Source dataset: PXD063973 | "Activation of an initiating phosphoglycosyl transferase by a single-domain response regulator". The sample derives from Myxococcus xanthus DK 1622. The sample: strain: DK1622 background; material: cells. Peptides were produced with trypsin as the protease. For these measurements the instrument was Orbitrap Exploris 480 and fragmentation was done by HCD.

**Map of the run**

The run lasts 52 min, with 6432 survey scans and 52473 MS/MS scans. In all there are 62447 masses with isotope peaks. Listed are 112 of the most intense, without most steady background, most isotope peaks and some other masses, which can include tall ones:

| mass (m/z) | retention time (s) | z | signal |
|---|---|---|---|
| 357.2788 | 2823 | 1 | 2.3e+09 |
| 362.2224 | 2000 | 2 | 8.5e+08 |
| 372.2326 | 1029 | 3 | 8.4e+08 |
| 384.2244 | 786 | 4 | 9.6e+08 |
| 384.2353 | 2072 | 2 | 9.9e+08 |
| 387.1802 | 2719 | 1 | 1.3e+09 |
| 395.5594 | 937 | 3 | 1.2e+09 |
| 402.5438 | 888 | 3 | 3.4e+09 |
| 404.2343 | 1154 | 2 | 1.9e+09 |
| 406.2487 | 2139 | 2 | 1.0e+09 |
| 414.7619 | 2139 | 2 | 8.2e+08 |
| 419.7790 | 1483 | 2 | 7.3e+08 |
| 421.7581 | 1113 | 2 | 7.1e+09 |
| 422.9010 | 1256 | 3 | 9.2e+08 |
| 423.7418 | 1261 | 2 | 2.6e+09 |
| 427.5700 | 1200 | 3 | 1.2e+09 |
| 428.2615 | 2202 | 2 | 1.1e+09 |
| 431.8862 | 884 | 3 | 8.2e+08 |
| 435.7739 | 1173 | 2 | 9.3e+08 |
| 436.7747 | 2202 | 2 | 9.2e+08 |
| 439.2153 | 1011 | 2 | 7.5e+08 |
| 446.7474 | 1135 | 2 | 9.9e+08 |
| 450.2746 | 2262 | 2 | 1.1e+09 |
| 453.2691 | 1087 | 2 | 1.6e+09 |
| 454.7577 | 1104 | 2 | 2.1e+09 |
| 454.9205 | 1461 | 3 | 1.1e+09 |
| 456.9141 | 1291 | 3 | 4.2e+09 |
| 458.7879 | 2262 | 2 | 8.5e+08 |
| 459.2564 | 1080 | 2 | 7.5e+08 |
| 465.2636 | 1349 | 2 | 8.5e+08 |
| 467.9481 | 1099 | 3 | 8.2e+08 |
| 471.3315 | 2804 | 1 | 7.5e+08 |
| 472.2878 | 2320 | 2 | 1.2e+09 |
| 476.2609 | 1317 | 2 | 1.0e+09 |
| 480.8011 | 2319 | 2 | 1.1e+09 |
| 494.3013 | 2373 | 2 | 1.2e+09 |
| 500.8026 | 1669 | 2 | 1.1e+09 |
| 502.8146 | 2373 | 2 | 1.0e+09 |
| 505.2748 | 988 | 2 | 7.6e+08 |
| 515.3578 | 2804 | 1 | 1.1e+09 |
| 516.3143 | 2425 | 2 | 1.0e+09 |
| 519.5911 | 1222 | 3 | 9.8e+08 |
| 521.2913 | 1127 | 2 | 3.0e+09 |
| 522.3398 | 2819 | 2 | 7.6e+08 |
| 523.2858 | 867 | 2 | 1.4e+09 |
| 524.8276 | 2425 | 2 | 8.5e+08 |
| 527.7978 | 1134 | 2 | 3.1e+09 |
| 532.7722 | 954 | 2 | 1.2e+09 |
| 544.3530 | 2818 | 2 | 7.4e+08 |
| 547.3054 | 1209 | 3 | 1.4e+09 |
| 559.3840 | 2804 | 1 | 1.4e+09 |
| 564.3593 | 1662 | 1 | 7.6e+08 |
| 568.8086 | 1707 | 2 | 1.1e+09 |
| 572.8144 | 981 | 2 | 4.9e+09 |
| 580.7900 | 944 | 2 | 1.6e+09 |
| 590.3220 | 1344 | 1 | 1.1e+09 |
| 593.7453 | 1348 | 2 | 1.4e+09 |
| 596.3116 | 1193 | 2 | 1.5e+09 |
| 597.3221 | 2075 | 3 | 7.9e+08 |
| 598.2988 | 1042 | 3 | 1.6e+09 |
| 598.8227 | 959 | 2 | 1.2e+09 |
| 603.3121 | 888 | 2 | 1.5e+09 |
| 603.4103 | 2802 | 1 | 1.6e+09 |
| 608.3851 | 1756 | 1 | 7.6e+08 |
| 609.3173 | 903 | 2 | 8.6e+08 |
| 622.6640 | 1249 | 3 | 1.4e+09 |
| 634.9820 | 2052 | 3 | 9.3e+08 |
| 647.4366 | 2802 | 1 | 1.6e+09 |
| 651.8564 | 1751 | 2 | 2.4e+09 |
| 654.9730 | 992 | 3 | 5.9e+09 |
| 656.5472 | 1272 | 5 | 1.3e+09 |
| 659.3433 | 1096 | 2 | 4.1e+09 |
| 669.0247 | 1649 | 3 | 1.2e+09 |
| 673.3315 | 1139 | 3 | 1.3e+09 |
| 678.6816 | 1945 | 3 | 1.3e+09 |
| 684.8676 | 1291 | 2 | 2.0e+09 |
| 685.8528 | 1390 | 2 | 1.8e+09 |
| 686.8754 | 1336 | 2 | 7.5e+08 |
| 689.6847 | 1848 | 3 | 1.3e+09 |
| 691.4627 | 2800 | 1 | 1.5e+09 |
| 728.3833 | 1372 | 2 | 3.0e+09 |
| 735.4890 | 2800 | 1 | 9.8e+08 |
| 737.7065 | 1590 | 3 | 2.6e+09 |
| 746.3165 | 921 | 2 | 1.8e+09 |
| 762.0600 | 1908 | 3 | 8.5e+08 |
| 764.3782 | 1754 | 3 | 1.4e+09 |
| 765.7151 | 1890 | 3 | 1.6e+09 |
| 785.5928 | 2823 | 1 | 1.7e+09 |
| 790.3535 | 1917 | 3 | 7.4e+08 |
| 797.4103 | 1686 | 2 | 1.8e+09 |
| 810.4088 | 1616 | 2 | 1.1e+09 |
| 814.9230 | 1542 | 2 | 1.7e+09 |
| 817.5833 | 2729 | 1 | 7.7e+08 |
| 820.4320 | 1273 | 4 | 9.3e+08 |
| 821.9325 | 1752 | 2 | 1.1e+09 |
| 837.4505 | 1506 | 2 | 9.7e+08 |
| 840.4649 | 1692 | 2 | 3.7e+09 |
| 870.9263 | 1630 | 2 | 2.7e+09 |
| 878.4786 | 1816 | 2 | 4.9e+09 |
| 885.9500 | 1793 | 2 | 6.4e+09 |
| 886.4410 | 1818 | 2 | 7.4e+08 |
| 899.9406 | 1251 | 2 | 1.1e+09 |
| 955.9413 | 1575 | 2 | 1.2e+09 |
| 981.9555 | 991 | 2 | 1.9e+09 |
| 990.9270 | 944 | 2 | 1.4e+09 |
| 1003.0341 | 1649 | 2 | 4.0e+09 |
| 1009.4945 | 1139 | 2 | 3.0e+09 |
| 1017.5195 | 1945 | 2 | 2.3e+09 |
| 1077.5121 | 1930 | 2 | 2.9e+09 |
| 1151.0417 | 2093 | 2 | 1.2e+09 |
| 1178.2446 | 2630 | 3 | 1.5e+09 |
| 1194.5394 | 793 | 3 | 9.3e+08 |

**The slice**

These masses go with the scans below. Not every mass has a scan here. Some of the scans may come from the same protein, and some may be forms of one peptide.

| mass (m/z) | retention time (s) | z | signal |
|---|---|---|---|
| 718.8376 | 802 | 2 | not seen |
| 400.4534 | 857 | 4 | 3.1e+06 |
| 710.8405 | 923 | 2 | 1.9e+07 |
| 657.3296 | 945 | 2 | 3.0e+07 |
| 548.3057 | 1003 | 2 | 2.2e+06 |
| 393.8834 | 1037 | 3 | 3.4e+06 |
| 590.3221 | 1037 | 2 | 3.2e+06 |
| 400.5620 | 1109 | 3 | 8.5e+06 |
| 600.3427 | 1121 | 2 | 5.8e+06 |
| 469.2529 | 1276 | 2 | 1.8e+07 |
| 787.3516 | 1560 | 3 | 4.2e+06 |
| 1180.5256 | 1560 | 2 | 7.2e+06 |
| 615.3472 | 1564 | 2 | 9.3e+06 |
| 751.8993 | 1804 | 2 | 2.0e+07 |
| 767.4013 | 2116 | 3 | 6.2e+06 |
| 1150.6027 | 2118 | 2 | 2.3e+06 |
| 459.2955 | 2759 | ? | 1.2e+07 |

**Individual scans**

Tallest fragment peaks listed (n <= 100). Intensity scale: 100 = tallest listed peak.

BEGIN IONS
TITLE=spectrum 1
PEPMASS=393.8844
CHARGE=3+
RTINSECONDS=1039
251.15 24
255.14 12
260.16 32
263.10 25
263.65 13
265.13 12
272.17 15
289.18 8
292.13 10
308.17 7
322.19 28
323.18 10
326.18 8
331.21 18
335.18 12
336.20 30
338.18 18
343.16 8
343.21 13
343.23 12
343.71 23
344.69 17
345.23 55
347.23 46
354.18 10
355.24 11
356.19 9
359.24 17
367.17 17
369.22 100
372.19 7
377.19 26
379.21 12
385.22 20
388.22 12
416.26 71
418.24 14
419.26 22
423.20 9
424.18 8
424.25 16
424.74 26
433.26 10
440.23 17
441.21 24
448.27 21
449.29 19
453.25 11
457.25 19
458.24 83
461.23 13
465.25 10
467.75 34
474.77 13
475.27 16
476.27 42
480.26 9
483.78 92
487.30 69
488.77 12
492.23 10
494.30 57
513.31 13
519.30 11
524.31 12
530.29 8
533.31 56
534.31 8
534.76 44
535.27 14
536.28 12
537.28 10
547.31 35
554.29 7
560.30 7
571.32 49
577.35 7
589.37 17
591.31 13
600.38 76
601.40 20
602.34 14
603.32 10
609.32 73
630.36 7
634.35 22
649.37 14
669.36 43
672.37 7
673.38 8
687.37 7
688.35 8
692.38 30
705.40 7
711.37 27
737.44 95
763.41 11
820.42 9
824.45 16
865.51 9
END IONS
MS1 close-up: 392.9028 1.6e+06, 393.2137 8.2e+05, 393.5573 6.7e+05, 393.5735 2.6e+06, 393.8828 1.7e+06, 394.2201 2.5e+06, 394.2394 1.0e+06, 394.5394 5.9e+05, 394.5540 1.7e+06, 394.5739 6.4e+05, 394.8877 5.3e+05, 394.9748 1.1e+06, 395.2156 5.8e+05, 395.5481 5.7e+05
Annotated peaks:
| m/z | ion |
|---|---|
| 326.18 | b3-H2O |
| 347.23 | y3 |
| 388.22 | prec-NH3+++ |
| 440.23 | b4-H2O |
| 441.21 | b4-NH3 |
| 458.24 | b4 |
| 494.30 | y4 |
| 524.31 | y9-H2O++ |
| 533.31 | y9++ |
| 554.29 | b5-NH3 |
| 571.32 | b5 |
| 591.31 | y5-H2O |
| 609.32 | y5 |
Best hit: NKTNIDFISK
Chance of being right: 0.98
Probably mixed in: VHVLQDAALGR, charge 3, m/z 393.56; its peaks: b3 336.20, y3 345.23, y4 416.26, b4 449.29, y5 487.30, b5 577.35, b6 692.38, b7 763.41

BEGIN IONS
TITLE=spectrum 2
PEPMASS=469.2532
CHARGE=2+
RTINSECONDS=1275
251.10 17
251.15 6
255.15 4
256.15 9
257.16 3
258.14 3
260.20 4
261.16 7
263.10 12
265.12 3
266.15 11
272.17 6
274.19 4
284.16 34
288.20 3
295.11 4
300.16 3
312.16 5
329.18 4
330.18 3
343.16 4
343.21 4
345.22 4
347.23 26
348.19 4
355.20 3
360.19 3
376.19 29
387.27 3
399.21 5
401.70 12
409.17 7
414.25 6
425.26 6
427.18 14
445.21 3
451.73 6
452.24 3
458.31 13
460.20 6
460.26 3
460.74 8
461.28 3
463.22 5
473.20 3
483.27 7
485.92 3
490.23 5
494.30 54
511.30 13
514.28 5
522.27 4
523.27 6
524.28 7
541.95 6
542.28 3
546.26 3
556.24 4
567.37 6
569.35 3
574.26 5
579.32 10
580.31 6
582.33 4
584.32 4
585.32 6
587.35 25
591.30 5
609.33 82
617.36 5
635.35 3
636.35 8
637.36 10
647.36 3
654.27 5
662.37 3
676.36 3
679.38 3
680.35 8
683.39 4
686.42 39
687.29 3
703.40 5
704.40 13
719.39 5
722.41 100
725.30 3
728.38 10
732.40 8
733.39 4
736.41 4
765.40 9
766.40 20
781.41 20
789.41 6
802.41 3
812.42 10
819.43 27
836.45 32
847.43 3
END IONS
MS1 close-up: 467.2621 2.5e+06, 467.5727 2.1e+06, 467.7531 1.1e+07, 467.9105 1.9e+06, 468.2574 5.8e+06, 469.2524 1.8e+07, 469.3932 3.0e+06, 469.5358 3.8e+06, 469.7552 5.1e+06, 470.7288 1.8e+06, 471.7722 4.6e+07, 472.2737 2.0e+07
Compared with scan 1, the neutral mass is about 242.14 Da lighter. The peaks in common include that scan's y3, y4 and y5. Shifted by that mass: scan 1's b5 to 329.18 (b3 here).
Annotated peaks:
| m/z | ion |
|---|---|
| 312.16 | b3-NH3 |
| 329.18 | b3 |
| 330.18 | FIS-H2O internal |
| 343.16 | NID internal |
| 347.23 | y3 |
| 348.19 | FIS internal |
| 376.19 | IDF internal |
| 427.18 | b4-NH3 |
| 460.74 | prec-NH3++ |
| 463.22 | DFIS internal |
| 494.30 | y4 |
| 574.26 | b5-NH3 |
| 609.33 | y5 |
| 704.40 | y6-H2O |
| 722.41 | y6 |
| 819.43 | y7-NH3 |
| 836.45 | y7 |
Best hit: TNIDFISK
Chance of being right: 0.98

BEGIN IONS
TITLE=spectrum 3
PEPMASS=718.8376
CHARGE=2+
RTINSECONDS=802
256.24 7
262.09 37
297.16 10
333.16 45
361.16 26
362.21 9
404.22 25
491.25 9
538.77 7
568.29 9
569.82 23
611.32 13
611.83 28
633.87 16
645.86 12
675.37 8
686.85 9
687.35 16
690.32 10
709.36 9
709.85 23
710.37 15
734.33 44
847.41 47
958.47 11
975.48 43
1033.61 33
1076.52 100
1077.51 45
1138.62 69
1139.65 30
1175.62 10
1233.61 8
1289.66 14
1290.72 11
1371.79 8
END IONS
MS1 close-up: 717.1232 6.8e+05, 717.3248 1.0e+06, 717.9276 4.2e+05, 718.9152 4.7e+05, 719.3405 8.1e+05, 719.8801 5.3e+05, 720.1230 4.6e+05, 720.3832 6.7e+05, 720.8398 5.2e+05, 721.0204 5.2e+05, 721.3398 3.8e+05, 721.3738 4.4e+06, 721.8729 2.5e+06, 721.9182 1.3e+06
Annotated peaks:
| m/z | ion |
|---|---|
| 262.09 | b3 |
| 297.16 | b4-CH4SO |
| 333.16 | a4 |
| 361.16 | b4 |
| 362.21 | y4 |
| 491.25 | y5 |
| 538.77 | y10++ |
| 686.85 | prec-CH4SO++ |
| 734.33 | y7 |
| 847.41 | y8 |
| 975.48 | y9 |
| 1076.52 | y10 |
Best hit: M(+15.99)GGVTQLNEESGAK
Chance of being right: 0.99

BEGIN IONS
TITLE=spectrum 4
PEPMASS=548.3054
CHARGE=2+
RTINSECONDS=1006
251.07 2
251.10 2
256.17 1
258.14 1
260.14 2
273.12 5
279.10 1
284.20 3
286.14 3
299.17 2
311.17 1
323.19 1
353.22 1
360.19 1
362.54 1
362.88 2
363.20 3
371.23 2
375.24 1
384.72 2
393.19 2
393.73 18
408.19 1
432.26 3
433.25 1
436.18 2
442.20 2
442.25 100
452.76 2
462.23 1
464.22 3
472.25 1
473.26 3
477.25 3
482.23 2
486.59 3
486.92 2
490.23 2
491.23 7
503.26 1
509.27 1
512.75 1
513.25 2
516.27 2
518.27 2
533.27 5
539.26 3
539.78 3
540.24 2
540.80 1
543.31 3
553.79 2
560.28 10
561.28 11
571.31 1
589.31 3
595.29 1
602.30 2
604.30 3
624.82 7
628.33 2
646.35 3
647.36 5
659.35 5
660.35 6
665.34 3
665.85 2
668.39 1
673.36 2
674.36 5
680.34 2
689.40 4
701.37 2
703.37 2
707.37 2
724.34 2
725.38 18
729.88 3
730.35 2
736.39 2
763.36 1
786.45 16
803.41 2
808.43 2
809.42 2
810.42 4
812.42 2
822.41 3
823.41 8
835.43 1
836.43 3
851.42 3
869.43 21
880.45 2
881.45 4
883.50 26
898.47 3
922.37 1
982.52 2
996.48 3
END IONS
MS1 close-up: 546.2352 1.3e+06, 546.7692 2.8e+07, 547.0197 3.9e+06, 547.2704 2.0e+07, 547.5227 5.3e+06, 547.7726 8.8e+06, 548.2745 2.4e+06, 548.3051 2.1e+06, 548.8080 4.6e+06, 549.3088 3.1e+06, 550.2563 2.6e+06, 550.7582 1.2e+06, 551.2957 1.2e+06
Annotated peaks:
| m/z | ion |
|---|---|
| 284.20 | b3 |
| 353.22 | b4-H2O |
| 363.20 | y7++ |
| 371.23 | b4 |
| 571.31 | y5 |
| 628.33 | y6 |
| 707.37 | y7-H2O |
| 725.38 | y7 |
| 812.42 | y8 |
| 851.42 | y9-H2O |
| 869.43 | y9 |
| 982.52 | y10 |
Best hit: LLGSPGPETPK
Chance of being right: 0.90

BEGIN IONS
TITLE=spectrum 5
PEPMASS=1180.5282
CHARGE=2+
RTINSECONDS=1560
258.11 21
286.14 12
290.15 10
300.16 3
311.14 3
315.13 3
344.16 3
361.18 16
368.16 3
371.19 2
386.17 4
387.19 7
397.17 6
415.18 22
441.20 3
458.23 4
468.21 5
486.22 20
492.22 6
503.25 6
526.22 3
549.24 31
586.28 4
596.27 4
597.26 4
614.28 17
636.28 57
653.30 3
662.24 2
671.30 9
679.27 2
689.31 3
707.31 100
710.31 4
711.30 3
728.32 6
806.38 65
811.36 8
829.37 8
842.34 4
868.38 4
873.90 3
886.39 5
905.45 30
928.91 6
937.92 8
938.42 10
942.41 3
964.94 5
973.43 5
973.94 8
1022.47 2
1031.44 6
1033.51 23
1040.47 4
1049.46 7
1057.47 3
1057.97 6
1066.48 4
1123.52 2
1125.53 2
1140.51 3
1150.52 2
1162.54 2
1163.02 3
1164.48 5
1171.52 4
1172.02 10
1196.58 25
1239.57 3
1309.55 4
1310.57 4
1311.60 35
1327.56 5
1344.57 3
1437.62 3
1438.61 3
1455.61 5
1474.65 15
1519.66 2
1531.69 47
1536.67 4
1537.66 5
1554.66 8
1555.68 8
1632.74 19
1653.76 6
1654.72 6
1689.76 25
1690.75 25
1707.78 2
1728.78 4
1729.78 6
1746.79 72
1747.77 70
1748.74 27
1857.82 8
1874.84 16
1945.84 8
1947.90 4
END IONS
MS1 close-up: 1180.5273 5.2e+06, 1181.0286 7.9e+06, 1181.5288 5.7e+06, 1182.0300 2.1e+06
Annotated peaks:
| m/z | ion |
|---|---|
| 258.11 | GEA internal |
| 286.14 | b3 |
| 290.15 | y2 |
| 300.16 | LGE internal |
| 344.16 | y3-NH3 |
| 361.18 | y3 |
| 371.19 | LGEA internal |
| 386.17 | GEAQ internal |
| 387.19 | a4 |
| 397.17 | b4-H2O |
| 415.18 | b4 |
| 458.23 | a5 |
| 468.21 | b5-H2O |
| 486.22 | b5 |
| 492.22 | y4 |
| 549.24 | y5 |
| 586.28 | a6 |
| 596.27 | b6-H2O |
| 597.26 | b6-NH3 |
| 614.28 | b6 |
| 636.28 | y6 |
| 653.30 | b7-H2O |
| 671.30 | b7 |
| 689.31 | y7-H2O |
| 707.31 | y7 |
| 710.31 | b8-H2O |
| 711.30 | b8-NH3 |
| 728.32 | b8 |
| 806.38 | y8 |
| 811.36 | b9-H2O |
| 829.37 | b9 |
| 868.38 | b10-H2O |
| 873.90 | y17++ |
| 886.39 | b10 |
| 905.45 | y9 |
| 928.91 | y18-H2O++ |
| 937.92 | y18++ |
| 938.42 | y18++ isotope |
| 973.43 | y19++ |
| 973.94 | y19++ isotope |
| 1031.44 | b11-H2O |
| 1033.51 | y10 |
| 1049.46 | b11 |
| 1057.47 | y21-H2O++ |
| 1057.97 | y21-NH3++ |
| 1066.48 | y21++ |
| 1164.48 | b12 |
| 1171.52 | prec-H2O++ |
| 1172.02 | prec-NH3++ |
| 1196.58 | y11 |
| 1311.60 | y12 |
| 1327.56 | b13 |
| 1455.61 | b14 |
| 1474.65 | y13 |
| 1531.69 | y14 |
| 1536.67 | b15-H2O |
| 1537.66 | b15-NH3 |
| 1554.66 | b15 |
| 1632.74 | y15 |
| 1689.76 | y16 |
| 1728.78 | y17-H2O |
| 1729.78 | y17-H2O isotope |
| 1746.79 | y17 |
| 1857.82 | y18-NH3 |
| 1874.84 | y18 |
Best hit: DLGEAQGGTGYDYQVVASGMADR
Chance of being right: 0.99

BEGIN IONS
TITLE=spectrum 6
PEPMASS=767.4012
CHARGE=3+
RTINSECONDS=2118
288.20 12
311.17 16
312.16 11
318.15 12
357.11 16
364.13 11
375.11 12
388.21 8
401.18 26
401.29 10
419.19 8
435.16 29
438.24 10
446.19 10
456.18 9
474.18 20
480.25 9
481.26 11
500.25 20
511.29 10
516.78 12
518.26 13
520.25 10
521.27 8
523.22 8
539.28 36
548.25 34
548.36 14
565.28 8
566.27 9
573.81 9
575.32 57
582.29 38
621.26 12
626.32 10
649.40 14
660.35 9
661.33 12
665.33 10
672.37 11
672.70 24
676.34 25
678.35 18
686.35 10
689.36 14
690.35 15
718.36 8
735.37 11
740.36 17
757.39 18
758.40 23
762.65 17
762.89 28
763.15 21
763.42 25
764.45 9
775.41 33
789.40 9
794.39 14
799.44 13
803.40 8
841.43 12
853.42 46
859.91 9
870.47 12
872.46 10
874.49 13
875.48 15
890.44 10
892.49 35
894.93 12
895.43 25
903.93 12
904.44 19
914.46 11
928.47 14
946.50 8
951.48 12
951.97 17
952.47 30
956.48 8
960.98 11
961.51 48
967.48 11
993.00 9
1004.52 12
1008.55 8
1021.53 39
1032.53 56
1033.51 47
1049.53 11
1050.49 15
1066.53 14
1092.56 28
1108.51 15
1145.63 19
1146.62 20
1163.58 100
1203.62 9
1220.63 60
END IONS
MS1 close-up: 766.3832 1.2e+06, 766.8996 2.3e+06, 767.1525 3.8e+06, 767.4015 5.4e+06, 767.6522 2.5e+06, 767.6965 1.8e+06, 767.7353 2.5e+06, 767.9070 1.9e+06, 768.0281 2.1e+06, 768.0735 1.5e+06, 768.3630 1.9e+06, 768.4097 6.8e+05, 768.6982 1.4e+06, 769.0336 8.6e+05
Annotated peaks:
| m/z | ion |
|---|---|
| 288.20 | y2 |
| 401.29 | y3 |
| 438.24 | y7-NH3++ |
| 511.29 | a6 |
| 521.27 | b6-H2O |
| 539.28 | b6 |
| 548.36 | y4 |
| 626.32 | b7 |
| 649.40 | y5 |
| 872.46 | y16-H2O++ |
| 874.49 | y7-H2O |
| 892.49 | y7 |
| 967.48 | b10 |
| 1021.53 | y8 |
| 1092.56 | y9 |
| 1220.63 | y11 |
Best hit: GGLPDVSVQNIGAAEENTFLLR
Chance of being right: 0.99
Probably mixed in: QHDALLGAEDPKLSEMALLASVVHTYQK, charge 4, m/z 766.90; its peaks: b5 565.28, y5 676.34, b6 678.35, b7 735.37, y6 775.41, y8 961.51, y10 1145.63

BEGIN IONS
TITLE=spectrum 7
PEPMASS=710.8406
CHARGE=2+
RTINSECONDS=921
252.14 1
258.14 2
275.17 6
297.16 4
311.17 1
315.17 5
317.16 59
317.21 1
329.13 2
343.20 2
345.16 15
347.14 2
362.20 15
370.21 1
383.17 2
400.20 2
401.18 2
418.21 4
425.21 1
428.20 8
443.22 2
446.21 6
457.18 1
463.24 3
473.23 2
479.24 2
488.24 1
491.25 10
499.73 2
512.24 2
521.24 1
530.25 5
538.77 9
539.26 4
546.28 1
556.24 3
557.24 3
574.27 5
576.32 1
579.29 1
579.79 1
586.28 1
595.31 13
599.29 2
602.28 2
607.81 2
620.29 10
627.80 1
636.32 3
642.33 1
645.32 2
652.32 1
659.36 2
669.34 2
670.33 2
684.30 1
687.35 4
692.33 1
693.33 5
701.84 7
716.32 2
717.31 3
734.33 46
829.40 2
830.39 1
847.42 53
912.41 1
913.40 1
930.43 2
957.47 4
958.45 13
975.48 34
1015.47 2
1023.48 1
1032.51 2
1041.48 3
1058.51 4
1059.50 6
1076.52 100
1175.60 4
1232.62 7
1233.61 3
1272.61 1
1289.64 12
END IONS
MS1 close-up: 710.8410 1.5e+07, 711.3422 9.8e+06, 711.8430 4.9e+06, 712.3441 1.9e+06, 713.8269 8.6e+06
Against scan 3, this peptide measures about 15.99 Da lighter. Shared peaks include that scan's y4, y5, y7, y8, y9, y10 and y10++. Shifted by that mass: scan 3's b4 to 345.16.
Annotated peaks:
| m/z | ion |
|---|---|
| 258.14 | y3-NH3 |
| 275.17 | y3 |
| 315.17 | GGVT internal |
| 317.16 | a4 |
| 343.20 | TQL internal |
| 345.16 | b4 |
| 362.20 | y4 |
| 418.21 | a5 |
| 428.20 | b5-H2O |
| 446.21 | b5 |
| 479.24 | y9-H2O++ |
| 488.24 | y9++ |
| 491.25 | y5 |
| 530.25 | y10-NH3++ |
| 538.77 | y10++ |
| 557.24 | b6-NH3 |
| 574.27 | b6 |
| 579.29 | y11-H2O++ |
| 579.79 | y11-NH3++ |
| 602.28 | y6-H2O |
| 607.81 | y12-H2O++ |
| 620.29 | y6 |
| 636.32 | y13-H2O++ |
| 645.32 | y13++ |
| 669.34 | b7-H2O |
| 687.35 | b7 |
| 701.84 | prec-H2O++ |
| 716.32 | y7-H2O |
| 717.31 | y7-NH3 |
| 734.33 | y7 |
| 829.40 | y8-H2O |
| 830.39 | y8-NH3 |
| 847.42 | y8 |
| 930.43 | b9 |
| 957.47 | y9-H2O |
| 958.45 | y9-NH3 |
| 975.48 | y9 |
| 1058.51 | y10-H2O |
| 1076.52 | y10 |
| 1175.60 | y11 |
| 1232.62 | y12 |
| 1272.61 | y13-NH3 |
| 1289.64 | y13 |
Best hit: MGGVTQLNEESGAK
Chance of being right: 0.99

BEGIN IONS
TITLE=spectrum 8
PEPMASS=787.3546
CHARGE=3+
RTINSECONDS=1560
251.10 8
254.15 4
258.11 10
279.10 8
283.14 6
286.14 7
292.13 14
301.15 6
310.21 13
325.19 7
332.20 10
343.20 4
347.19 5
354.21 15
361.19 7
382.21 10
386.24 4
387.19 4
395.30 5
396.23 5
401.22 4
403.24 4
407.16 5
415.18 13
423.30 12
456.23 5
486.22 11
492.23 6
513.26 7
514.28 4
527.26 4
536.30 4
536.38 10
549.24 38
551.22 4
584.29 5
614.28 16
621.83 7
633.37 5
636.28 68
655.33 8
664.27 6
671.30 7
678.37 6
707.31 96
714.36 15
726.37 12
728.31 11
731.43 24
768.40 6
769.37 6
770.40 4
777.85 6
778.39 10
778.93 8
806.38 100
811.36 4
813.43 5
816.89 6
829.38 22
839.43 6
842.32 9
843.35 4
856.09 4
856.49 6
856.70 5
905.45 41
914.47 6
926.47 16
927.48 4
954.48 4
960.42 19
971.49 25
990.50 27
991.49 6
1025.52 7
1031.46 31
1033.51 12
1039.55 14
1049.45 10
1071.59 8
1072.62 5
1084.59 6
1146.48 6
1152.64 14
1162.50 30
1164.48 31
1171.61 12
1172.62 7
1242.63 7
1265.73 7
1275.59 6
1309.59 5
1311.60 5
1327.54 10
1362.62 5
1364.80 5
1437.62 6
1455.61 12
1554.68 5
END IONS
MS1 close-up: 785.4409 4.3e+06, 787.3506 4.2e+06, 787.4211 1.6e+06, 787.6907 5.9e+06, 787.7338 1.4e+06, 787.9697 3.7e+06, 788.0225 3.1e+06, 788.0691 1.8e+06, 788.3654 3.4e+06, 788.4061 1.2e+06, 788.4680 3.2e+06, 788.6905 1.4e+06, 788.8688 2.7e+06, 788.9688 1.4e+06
The same neutral mass as scan 5, in a different charge state and at about the same time. Recurring here: that scan's y4, y5, y6, y7, y8, y9, y10 and y12.
Annotated peaks:
| m/z | ion |
|---|---|
| 251.10 | YD-CO internal |
| 258.11 | GEA internal |
| 279.10 | YD internal |
| 286.14 | b3 |
| 292.13 | YQ internal |
| 361.19 | y3 |
| 387.19 | a4 |
| 407.16 | DYQ internal |
| 415.18 | b4 |
| 486.22 | b5 |
| 492.23 | y4 |
| 549.24 | y5 |
| 614.28 | b6 |
| 636.28 | y6 |
| 671.30 | b7 |
| 707.31 | y7 |
| 806.38 | y8 |
| 811.36 | b9-H2O |
| 829.38 | b9 |
| 905.45 | y9 |
| 1033.51 | y10 |
| 1049.45 | b11 |
| 1146.48 | b12-H2O |
| 1164.48 | b12 |
| 1311.60 | y12 |
| 1327.54 | b13 |
| 1455.61 | b14 |
| 1554.68 | b15 |
Best hit: DLGEAQGGTGYDYQVVASGMADR
Chance of being right: 0.99
Probably mixed in: IPVILLSAHQGVAEK, charge 2, m/z 787.97; its peaks: b3 310.21, y3 347.19, b4 423.30, b5 536.38, y7 768.40, y9 926.47, y10 1039.55, y11 1152.64

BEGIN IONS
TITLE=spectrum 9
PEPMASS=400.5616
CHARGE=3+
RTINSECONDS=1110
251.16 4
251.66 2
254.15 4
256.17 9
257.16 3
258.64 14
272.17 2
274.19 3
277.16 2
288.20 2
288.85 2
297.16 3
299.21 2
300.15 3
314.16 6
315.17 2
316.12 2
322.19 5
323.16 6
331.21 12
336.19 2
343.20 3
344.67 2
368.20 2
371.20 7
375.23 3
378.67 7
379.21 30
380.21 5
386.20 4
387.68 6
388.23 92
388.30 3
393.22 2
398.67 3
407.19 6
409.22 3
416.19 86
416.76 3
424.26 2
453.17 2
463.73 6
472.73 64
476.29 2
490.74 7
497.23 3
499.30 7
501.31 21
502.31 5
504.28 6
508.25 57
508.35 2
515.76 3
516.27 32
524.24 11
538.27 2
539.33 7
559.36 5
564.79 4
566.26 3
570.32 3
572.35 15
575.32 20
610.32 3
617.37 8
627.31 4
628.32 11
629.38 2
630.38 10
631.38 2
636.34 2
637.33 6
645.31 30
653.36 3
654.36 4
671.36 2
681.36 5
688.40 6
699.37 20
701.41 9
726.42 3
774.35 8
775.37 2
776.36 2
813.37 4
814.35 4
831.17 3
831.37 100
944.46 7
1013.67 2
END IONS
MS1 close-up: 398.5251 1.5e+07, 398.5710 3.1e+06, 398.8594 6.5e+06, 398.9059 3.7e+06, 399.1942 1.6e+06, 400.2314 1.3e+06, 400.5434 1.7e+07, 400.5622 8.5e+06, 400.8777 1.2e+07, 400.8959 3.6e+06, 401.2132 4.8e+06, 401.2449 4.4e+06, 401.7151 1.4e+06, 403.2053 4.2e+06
Annotated peaks:
| m/z | ion |
|---|---|
| 251.16 | y5++ |
| 257.16 | y2-NH3 |
| 274.19 | y2 |
| 297.16 | b3-H2O |
| 315.17 | b3 |
| 331.21 | y3 |
| 368.20 | b4-H2O |
| 371.20 | y4-NH3 |
| 386.20 | b4 |
| 388.23 | y4 |
| 501.31 | y5 |
| 504.28 | b11-H2O++ |
| 572.35 | y6 |
| 610.32 | b6-H2O |
| 628.32 | b6 |
| 681.36 | b7-H2O |
| 699.37 | b7 |
Best hit: GKEALEALGGVR
Chance of being right: 0.99
Probably mixed in: ALALGEEHGFR, charge 3, m/z 400.54; its peaks: b3 256.17, y2 322.19, y3 379.21, y4 516.27, y5 645.31, y6 774.35, y7 831.37, y8 944.46

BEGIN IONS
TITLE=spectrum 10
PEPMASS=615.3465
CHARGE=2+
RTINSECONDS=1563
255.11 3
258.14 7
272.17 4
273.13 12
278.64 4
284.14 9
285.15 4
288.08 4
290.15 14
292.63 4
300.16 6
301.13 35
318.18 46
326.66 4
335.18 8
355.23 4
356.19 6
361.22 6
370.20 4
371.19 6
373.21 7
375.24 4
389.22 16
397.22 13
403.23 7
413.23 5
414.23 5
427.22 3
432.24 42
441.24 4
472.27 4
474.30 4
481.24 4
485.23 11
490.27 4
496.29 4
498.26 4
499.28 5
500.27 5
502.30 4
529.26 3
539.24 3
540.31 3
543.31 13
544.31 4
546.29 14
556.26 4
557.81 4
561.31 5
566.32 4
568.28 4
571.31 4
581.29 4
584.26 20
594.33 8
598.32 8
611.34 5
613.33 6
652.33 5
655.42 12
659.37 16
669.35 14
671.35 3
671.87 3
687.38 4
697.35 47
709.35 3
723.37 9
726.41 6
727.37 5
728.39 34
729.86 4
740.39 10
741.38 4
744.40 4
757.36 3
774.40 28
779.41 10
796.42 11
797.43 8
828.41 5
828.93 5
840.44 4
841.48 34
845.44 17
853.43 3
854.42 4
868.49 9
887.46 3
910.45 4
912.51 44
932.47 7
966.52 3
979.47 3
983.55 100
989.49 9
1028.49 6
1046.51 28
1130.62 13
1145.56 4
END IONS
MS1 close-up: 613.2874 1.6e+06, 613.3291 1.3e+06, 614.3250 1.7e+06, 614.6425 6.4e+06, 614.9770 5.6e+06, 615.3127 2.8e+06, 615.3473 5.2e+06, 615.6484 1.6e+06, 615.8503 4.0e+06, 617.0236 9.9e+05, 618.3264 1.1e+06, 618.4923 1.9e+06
Annotated peaks:
| m/z | ion |
|---|---|
| 290.15 | FAA internal |
| 300.16 | GLE internal |
| 318.18 | b3 |
| 361.22 | a4 |
| 373.21 | y3 |
| 389.22 | b4 |
| 403.23 | FAAL internal |
| 474.30 | a5 |
| 502.30 | b5 |
| 543.31 | y5 |
| 557.81 | b11++ |
| 687.38 | b7 |
| 727.37 | b8-NH3 |
| 728.39 | y7 |
| 744.40 | b8 |
| 841.48 | y8 |
| 912.51 | y9 |
| 966.52 | y10-NH3 |
| 983.55 | y10 |
| 1130.62 | y11 |
Best hit: VFAALNAGLEKP
Chance of being right: 0.99

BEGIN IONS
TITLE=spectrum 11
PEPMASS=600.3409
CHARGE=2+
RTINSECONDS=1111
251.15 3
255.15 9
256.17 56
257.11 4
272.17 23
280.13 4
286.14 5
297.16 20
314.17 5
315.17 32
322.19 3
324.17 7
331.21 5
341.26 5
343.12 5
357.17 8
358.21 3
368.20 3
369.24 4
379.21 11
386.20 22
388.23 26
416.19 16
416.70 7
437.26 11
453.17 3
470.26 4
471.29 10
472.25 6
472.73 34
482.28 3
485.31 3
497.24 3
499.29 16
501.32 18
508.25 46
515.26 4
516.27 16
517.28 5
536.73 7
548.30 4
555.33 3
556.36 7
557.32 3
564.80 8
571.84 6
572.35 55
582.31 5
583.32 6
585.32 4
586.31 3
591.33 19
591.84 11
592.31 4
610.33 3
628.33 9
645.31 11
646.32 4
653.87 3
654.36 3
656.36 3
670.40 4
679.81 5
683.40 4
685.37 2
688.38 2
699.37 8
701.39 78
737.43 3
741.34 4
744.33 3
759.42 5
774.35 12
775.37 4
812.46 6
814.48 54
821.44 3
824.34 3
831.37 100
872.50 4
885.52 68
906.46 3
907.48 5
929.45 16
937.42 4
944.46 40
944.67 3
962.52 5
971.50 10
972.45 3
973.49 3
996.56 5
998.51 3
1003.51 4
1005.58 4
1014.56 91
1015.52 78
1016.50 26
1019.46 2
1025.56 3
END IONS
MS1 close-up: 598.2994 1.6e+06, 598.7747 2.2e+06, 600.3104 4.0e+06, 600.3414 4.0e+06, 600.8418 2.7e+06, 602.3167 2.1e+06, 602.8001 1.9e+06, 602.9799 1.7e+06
The same neutral mass as scan 9, at another charge and at about the same time. Shared peaks include that scan's b3, b4, b6, b7, y3, y4, y5 and y6.
Annotated peaks:
| m/z | ion |
|---|---|
| 297.16 | b3-H2O |
| 314.17 | EAL internal |
| 315.17 | b3 |
| 331.21 | y3 |
| 368.20 | b4-H2O |
| 386.20 | b4 |
| 388.23 | y4 |
| 471.29 | a5 |
| 499.29 | b5 |
| 501.32 | y5 |
| 555.33 | y6-NH3 |
| 571.84 | y11++ |
| 572.35 | y6 |
| 591.33 | prec-H2O++ |
| 610.33 | b6-H2O |
| 628.33 | b6 |
| 699.37 | b7 |
| 701.39 | y7 |
| 812.46 | b8 |
| 814.48 | y8 |
| 885.52 | y9 |
| 996.56 | y10-H2O |
| 1014.56 | y10 |
| 1025.56 | b11 |
Best hit: GKEALEALGGVR
Chance of being right: 0.99
Probably mixed in: ALALGEEHGFR, charge 2, m/z 600.31; its peaks: b3 256.17, y2 322.19, y3 379.21, y4 516.27, y5 645.31, y6 774.35, y7 831.37, y8 944.46

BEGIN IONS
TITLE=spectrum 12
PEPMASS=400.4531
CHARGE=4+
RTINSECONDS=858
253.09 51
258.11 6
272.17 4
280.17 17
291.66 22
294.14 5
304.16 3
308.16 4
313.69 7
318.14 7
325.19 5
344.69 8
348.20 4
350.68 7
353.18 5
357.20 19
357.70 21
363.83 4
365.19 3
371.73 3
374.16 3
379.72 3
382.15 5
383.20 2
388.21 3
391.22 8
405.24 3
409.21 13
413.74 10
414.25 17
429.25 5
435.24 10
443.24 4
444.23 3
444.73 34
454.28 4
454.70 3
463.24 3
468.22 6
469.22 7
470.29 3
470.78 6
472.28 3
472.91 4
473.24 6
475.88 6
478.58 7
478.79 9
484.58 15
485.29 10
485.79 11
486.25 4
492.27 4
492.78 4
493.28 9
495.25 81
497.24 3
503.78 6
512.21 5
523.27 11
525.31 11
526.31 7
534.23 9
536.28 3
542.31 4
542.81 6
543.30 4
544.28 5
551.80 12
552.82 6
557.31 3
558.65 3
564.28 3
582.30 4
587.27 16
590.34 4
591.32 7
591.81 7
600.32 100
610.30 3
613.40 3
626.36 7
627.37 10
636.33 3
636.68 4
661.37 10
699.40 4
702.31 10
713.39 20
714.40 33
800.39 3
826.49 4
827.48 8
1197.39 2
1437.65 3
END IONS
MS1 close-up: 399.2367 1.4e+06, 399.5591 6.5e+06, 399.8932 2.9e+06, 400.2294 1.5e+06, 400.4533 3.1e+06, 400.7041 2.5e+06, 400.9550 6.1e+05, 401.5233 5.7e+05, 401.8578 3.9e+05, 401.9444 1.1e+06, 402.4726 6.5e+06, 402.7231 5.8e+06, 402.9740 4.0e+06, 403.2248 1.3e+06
Annotated peaks:
| m/z | ion |
|---|---|
| 280.17 | y4++ |
| 304.16 | y2 |
| 344.69 | y5++ |
| 382.15 | b3-H2O |
| 409.21 | y6++ |
| 443.24 | y3-NH3 |
| 444.73 | y7++ |
| 484.58 | y12+++ |
| 486.25 | y8-H2O++ |
| 495.25 | y8++ |
| 542.31 | y4-NH3 |
| 551.80 | y9++ |
| 582.30 | a5 |
| 591.32 | y10-H2O++ |
| 591.81 | y10-NH3++ |
| 600.32 | y10++ |
| 610.30 | b5 |
| 800.39 | y6-NH3 |
Best hit: FDHPITAEEVRER
Chance of being right: 0.99

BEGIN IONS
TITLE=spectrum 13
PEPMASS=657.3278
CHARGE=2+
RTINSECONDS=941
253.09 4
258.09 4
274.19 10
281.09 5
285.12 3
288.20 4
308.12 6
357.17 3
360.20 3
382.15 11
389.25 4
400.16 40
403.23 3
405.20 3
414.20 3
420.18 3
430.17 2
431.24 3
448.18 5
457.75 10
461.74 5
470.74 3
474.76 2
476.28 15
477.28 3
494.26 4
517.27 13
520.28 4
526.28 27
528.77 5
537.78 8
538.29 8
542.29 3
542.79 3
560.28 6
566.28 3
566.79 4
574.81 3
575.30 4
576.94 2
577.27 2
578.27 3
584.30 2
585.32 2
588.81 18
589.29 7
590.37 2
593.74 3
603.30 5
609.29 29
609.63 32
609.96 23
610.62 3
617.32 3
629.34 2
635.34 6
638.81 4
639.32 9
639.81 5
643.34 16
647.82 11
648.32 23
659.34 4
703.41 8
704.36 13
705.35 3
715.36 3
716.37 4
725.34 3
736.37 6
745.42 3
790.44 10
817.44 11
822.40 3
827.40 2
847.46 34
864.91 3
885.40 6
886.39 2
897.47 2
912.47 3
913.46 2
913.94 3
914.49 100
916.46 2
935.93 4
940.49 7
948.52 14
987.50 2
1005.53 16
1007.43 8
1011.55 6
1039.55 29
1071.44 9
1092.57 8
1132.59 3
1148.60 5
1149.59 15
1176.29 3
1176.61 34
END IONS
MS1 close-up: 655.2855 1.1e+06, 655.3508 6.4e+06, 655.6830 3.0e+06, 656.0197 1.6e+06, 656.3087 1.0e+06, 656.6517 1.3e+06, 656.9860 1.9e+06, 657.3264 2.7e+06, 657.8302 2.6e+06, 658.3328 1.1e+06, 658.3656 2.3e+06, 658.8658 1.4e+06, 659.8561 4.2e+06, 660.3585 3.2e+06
Annotated peaks:
| m/z | ion |
|---|---|
| 274.19 | y2 |
| 382.15 | b3-H2O |
| 400.16 | b3 |
| 403.23 | y3 |
| 457.75 | y8++ |
| 517.27 | y9-H2O++ |
| 526.28 | y9++ |
| 648.32 | prec-H2O++ |
| 704.36 | y6 |
| 817.44 | y7 |
| 897.47 | y8-NH3 |
| 914.49 | y8 |
Best hit: FDHPITAEEVR
Chance of being right: 0.99
Probably mixed in: YGSGTGSNLSTIR, charge 2, m/z 656.83; its peaks: y2 288.20, b3 308.12, y3 389.25, y4 476.28, y6 703.41, y7 790.44, y8 847.46, y10 1005.53, y11 1092.57, y12 1149.59

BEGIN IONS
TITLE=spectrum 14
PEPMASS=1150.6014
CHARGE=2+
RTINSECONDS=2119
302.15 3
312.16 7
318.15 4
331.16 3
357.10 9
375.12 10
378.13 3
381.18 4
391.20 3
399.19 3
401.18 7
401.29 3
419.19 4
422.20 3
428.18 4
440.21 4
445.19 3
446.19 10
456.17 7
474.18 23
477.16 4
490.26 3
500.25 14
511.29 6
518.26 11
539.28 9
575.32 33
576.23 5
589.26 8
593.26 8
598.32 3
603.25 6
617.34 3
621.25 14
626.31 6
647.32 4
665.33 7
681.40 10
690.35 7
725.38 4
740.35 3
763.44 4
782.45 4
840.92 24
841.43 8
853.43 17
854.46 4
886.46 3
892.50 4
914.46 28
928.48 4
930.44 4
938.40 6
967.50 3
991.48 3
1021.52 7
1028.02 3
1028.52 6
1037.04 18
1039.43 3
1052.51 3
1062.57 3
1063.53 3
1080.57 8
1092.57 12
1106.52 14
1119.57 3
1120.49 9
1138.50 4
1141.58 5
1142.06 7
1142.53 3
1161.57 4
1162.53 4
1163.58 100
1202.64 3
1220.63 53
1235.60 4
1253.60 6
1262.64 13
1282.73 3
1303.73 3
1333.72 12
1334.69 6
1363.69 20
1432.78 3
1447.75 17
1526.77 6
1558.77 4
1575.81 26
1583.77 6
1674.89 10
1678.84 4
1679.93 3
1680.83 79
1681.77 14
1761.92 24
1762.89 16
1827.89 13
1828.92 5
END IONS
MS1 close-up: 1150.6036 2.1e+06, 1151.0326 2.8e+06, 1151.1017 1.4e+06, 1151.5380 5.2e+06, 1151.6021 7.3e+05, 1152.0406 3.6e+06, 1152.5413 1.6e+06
The same neutral mass as scan 6, in a different charge state and at about the same time. The peaks in common include that scan's b6, b7, b10, y3, y7, y8, y9 and y11.
Annotated peaks:
| m/z | ion |
|---|---|
| 312.16 | PDV internal |
| 399.19 | PDVS internal |
| 401.29 | y3 |
| 422.20 | b5-H2O |
| 440.21 | b5 |
| 511.29 | a6 |
| 539.28 | b6 |
| 598.32 | a7 |
| 626.31 | b7 |
| 725.38 | b8 |
| 763.44 | y6 |
| 853.43 | b9 |
| 892.50 | y7 |
| 967.50 | b10 |
| 1021.52 | y8 |
| 1028.02 | y19-H2O++ |
| 1028.52 | y19-NH3++ |
| 1037.04 | y19++ |
| 1062.57 | b11-H2O |
| 1063.53 | b11-NH3 |
| 1080.57 | b11 |
| 1092.57 | y9 |
| 1119.57 | b12-H2O |
| 1141.58 | prec-H2O++ |
| 1142.06 | prec-NH3++ |
| 1220.63 | y11 |
| 1262.64 | b14-NH3 |
| 1333.72 | y12 |
| 1447.75 | y13 |
| 1558.77 | y14-NH3 |
| 1575.81 | y14 |
| 1674.89 | y15 |
| 1761.92 | y16 |
Best hit: GGLPDVSVQNIGAAEENTFLLR
Chance of being right: 0.99
Probably mixed in: DDSGVFPGYTVPNVYDPMISK, charge 2, m/z 1151.03; its peaks: b4 375.12, y5 575.32, b6 621.25, y6 690.35, b10 1039.43, b11 1138.50, y10 1163.58, y12 1363.69, y14 1583.77, y15 1680.83, y16 1827.89

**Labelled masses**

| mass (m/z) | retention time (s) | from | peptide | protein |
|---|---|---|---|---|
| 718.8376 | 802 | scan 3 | M(+15.99)GGVTQLNEESGAK | secF |
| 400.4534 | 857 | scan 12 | FDHPITAEEVRER | secF |
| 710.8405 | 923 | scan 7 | MGGVTQLNEESGAK | secF |
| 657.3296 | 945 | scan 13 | FDHPITAEEVR | secF |
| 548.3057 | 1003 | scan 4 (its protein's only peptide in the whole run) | LLGSPGPETPK | cheW (rests on one peptide) |
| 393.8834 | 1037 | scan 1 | NKTNIDFISK | secF |
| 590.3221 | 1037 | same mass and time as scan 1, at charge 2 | NKTNIDFISK | secF |
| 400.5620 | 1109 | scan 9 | GKEALEALGGVR | secF |
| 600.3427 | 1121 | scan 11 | GKEALEALGGVR | secF |
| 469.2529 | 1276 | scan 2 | TNIDFISK | secF |
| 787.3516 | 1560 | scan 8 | DLGEAQGGTGYDYQVVASGMADR | secF |
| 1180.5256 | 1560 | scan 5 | DLGEAQGGTGYDYQVVASGMADR | secF |
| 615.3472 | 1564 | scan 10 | VFAALNAGLEKP | secF |
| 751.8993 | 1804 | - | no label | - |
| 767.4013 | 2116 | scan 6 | GGLPDVSVQNIGAAEENTFLLR | secF |
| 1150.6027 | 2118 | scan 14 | GGLPDVSVQNIGAAEENTFLLR | secF |
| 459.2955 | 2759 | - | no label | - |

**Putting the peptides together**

- Scans 1, 2, 3, 5, 6, 7, 8, 9, 10, 11, 12, 13 and 14: 9 peptides of Protein-export membrane protein SecF (secF, Q1D3B7). These scans cover residues 6-15, 55-67, 71-118 and 158-192 of its 392 residues.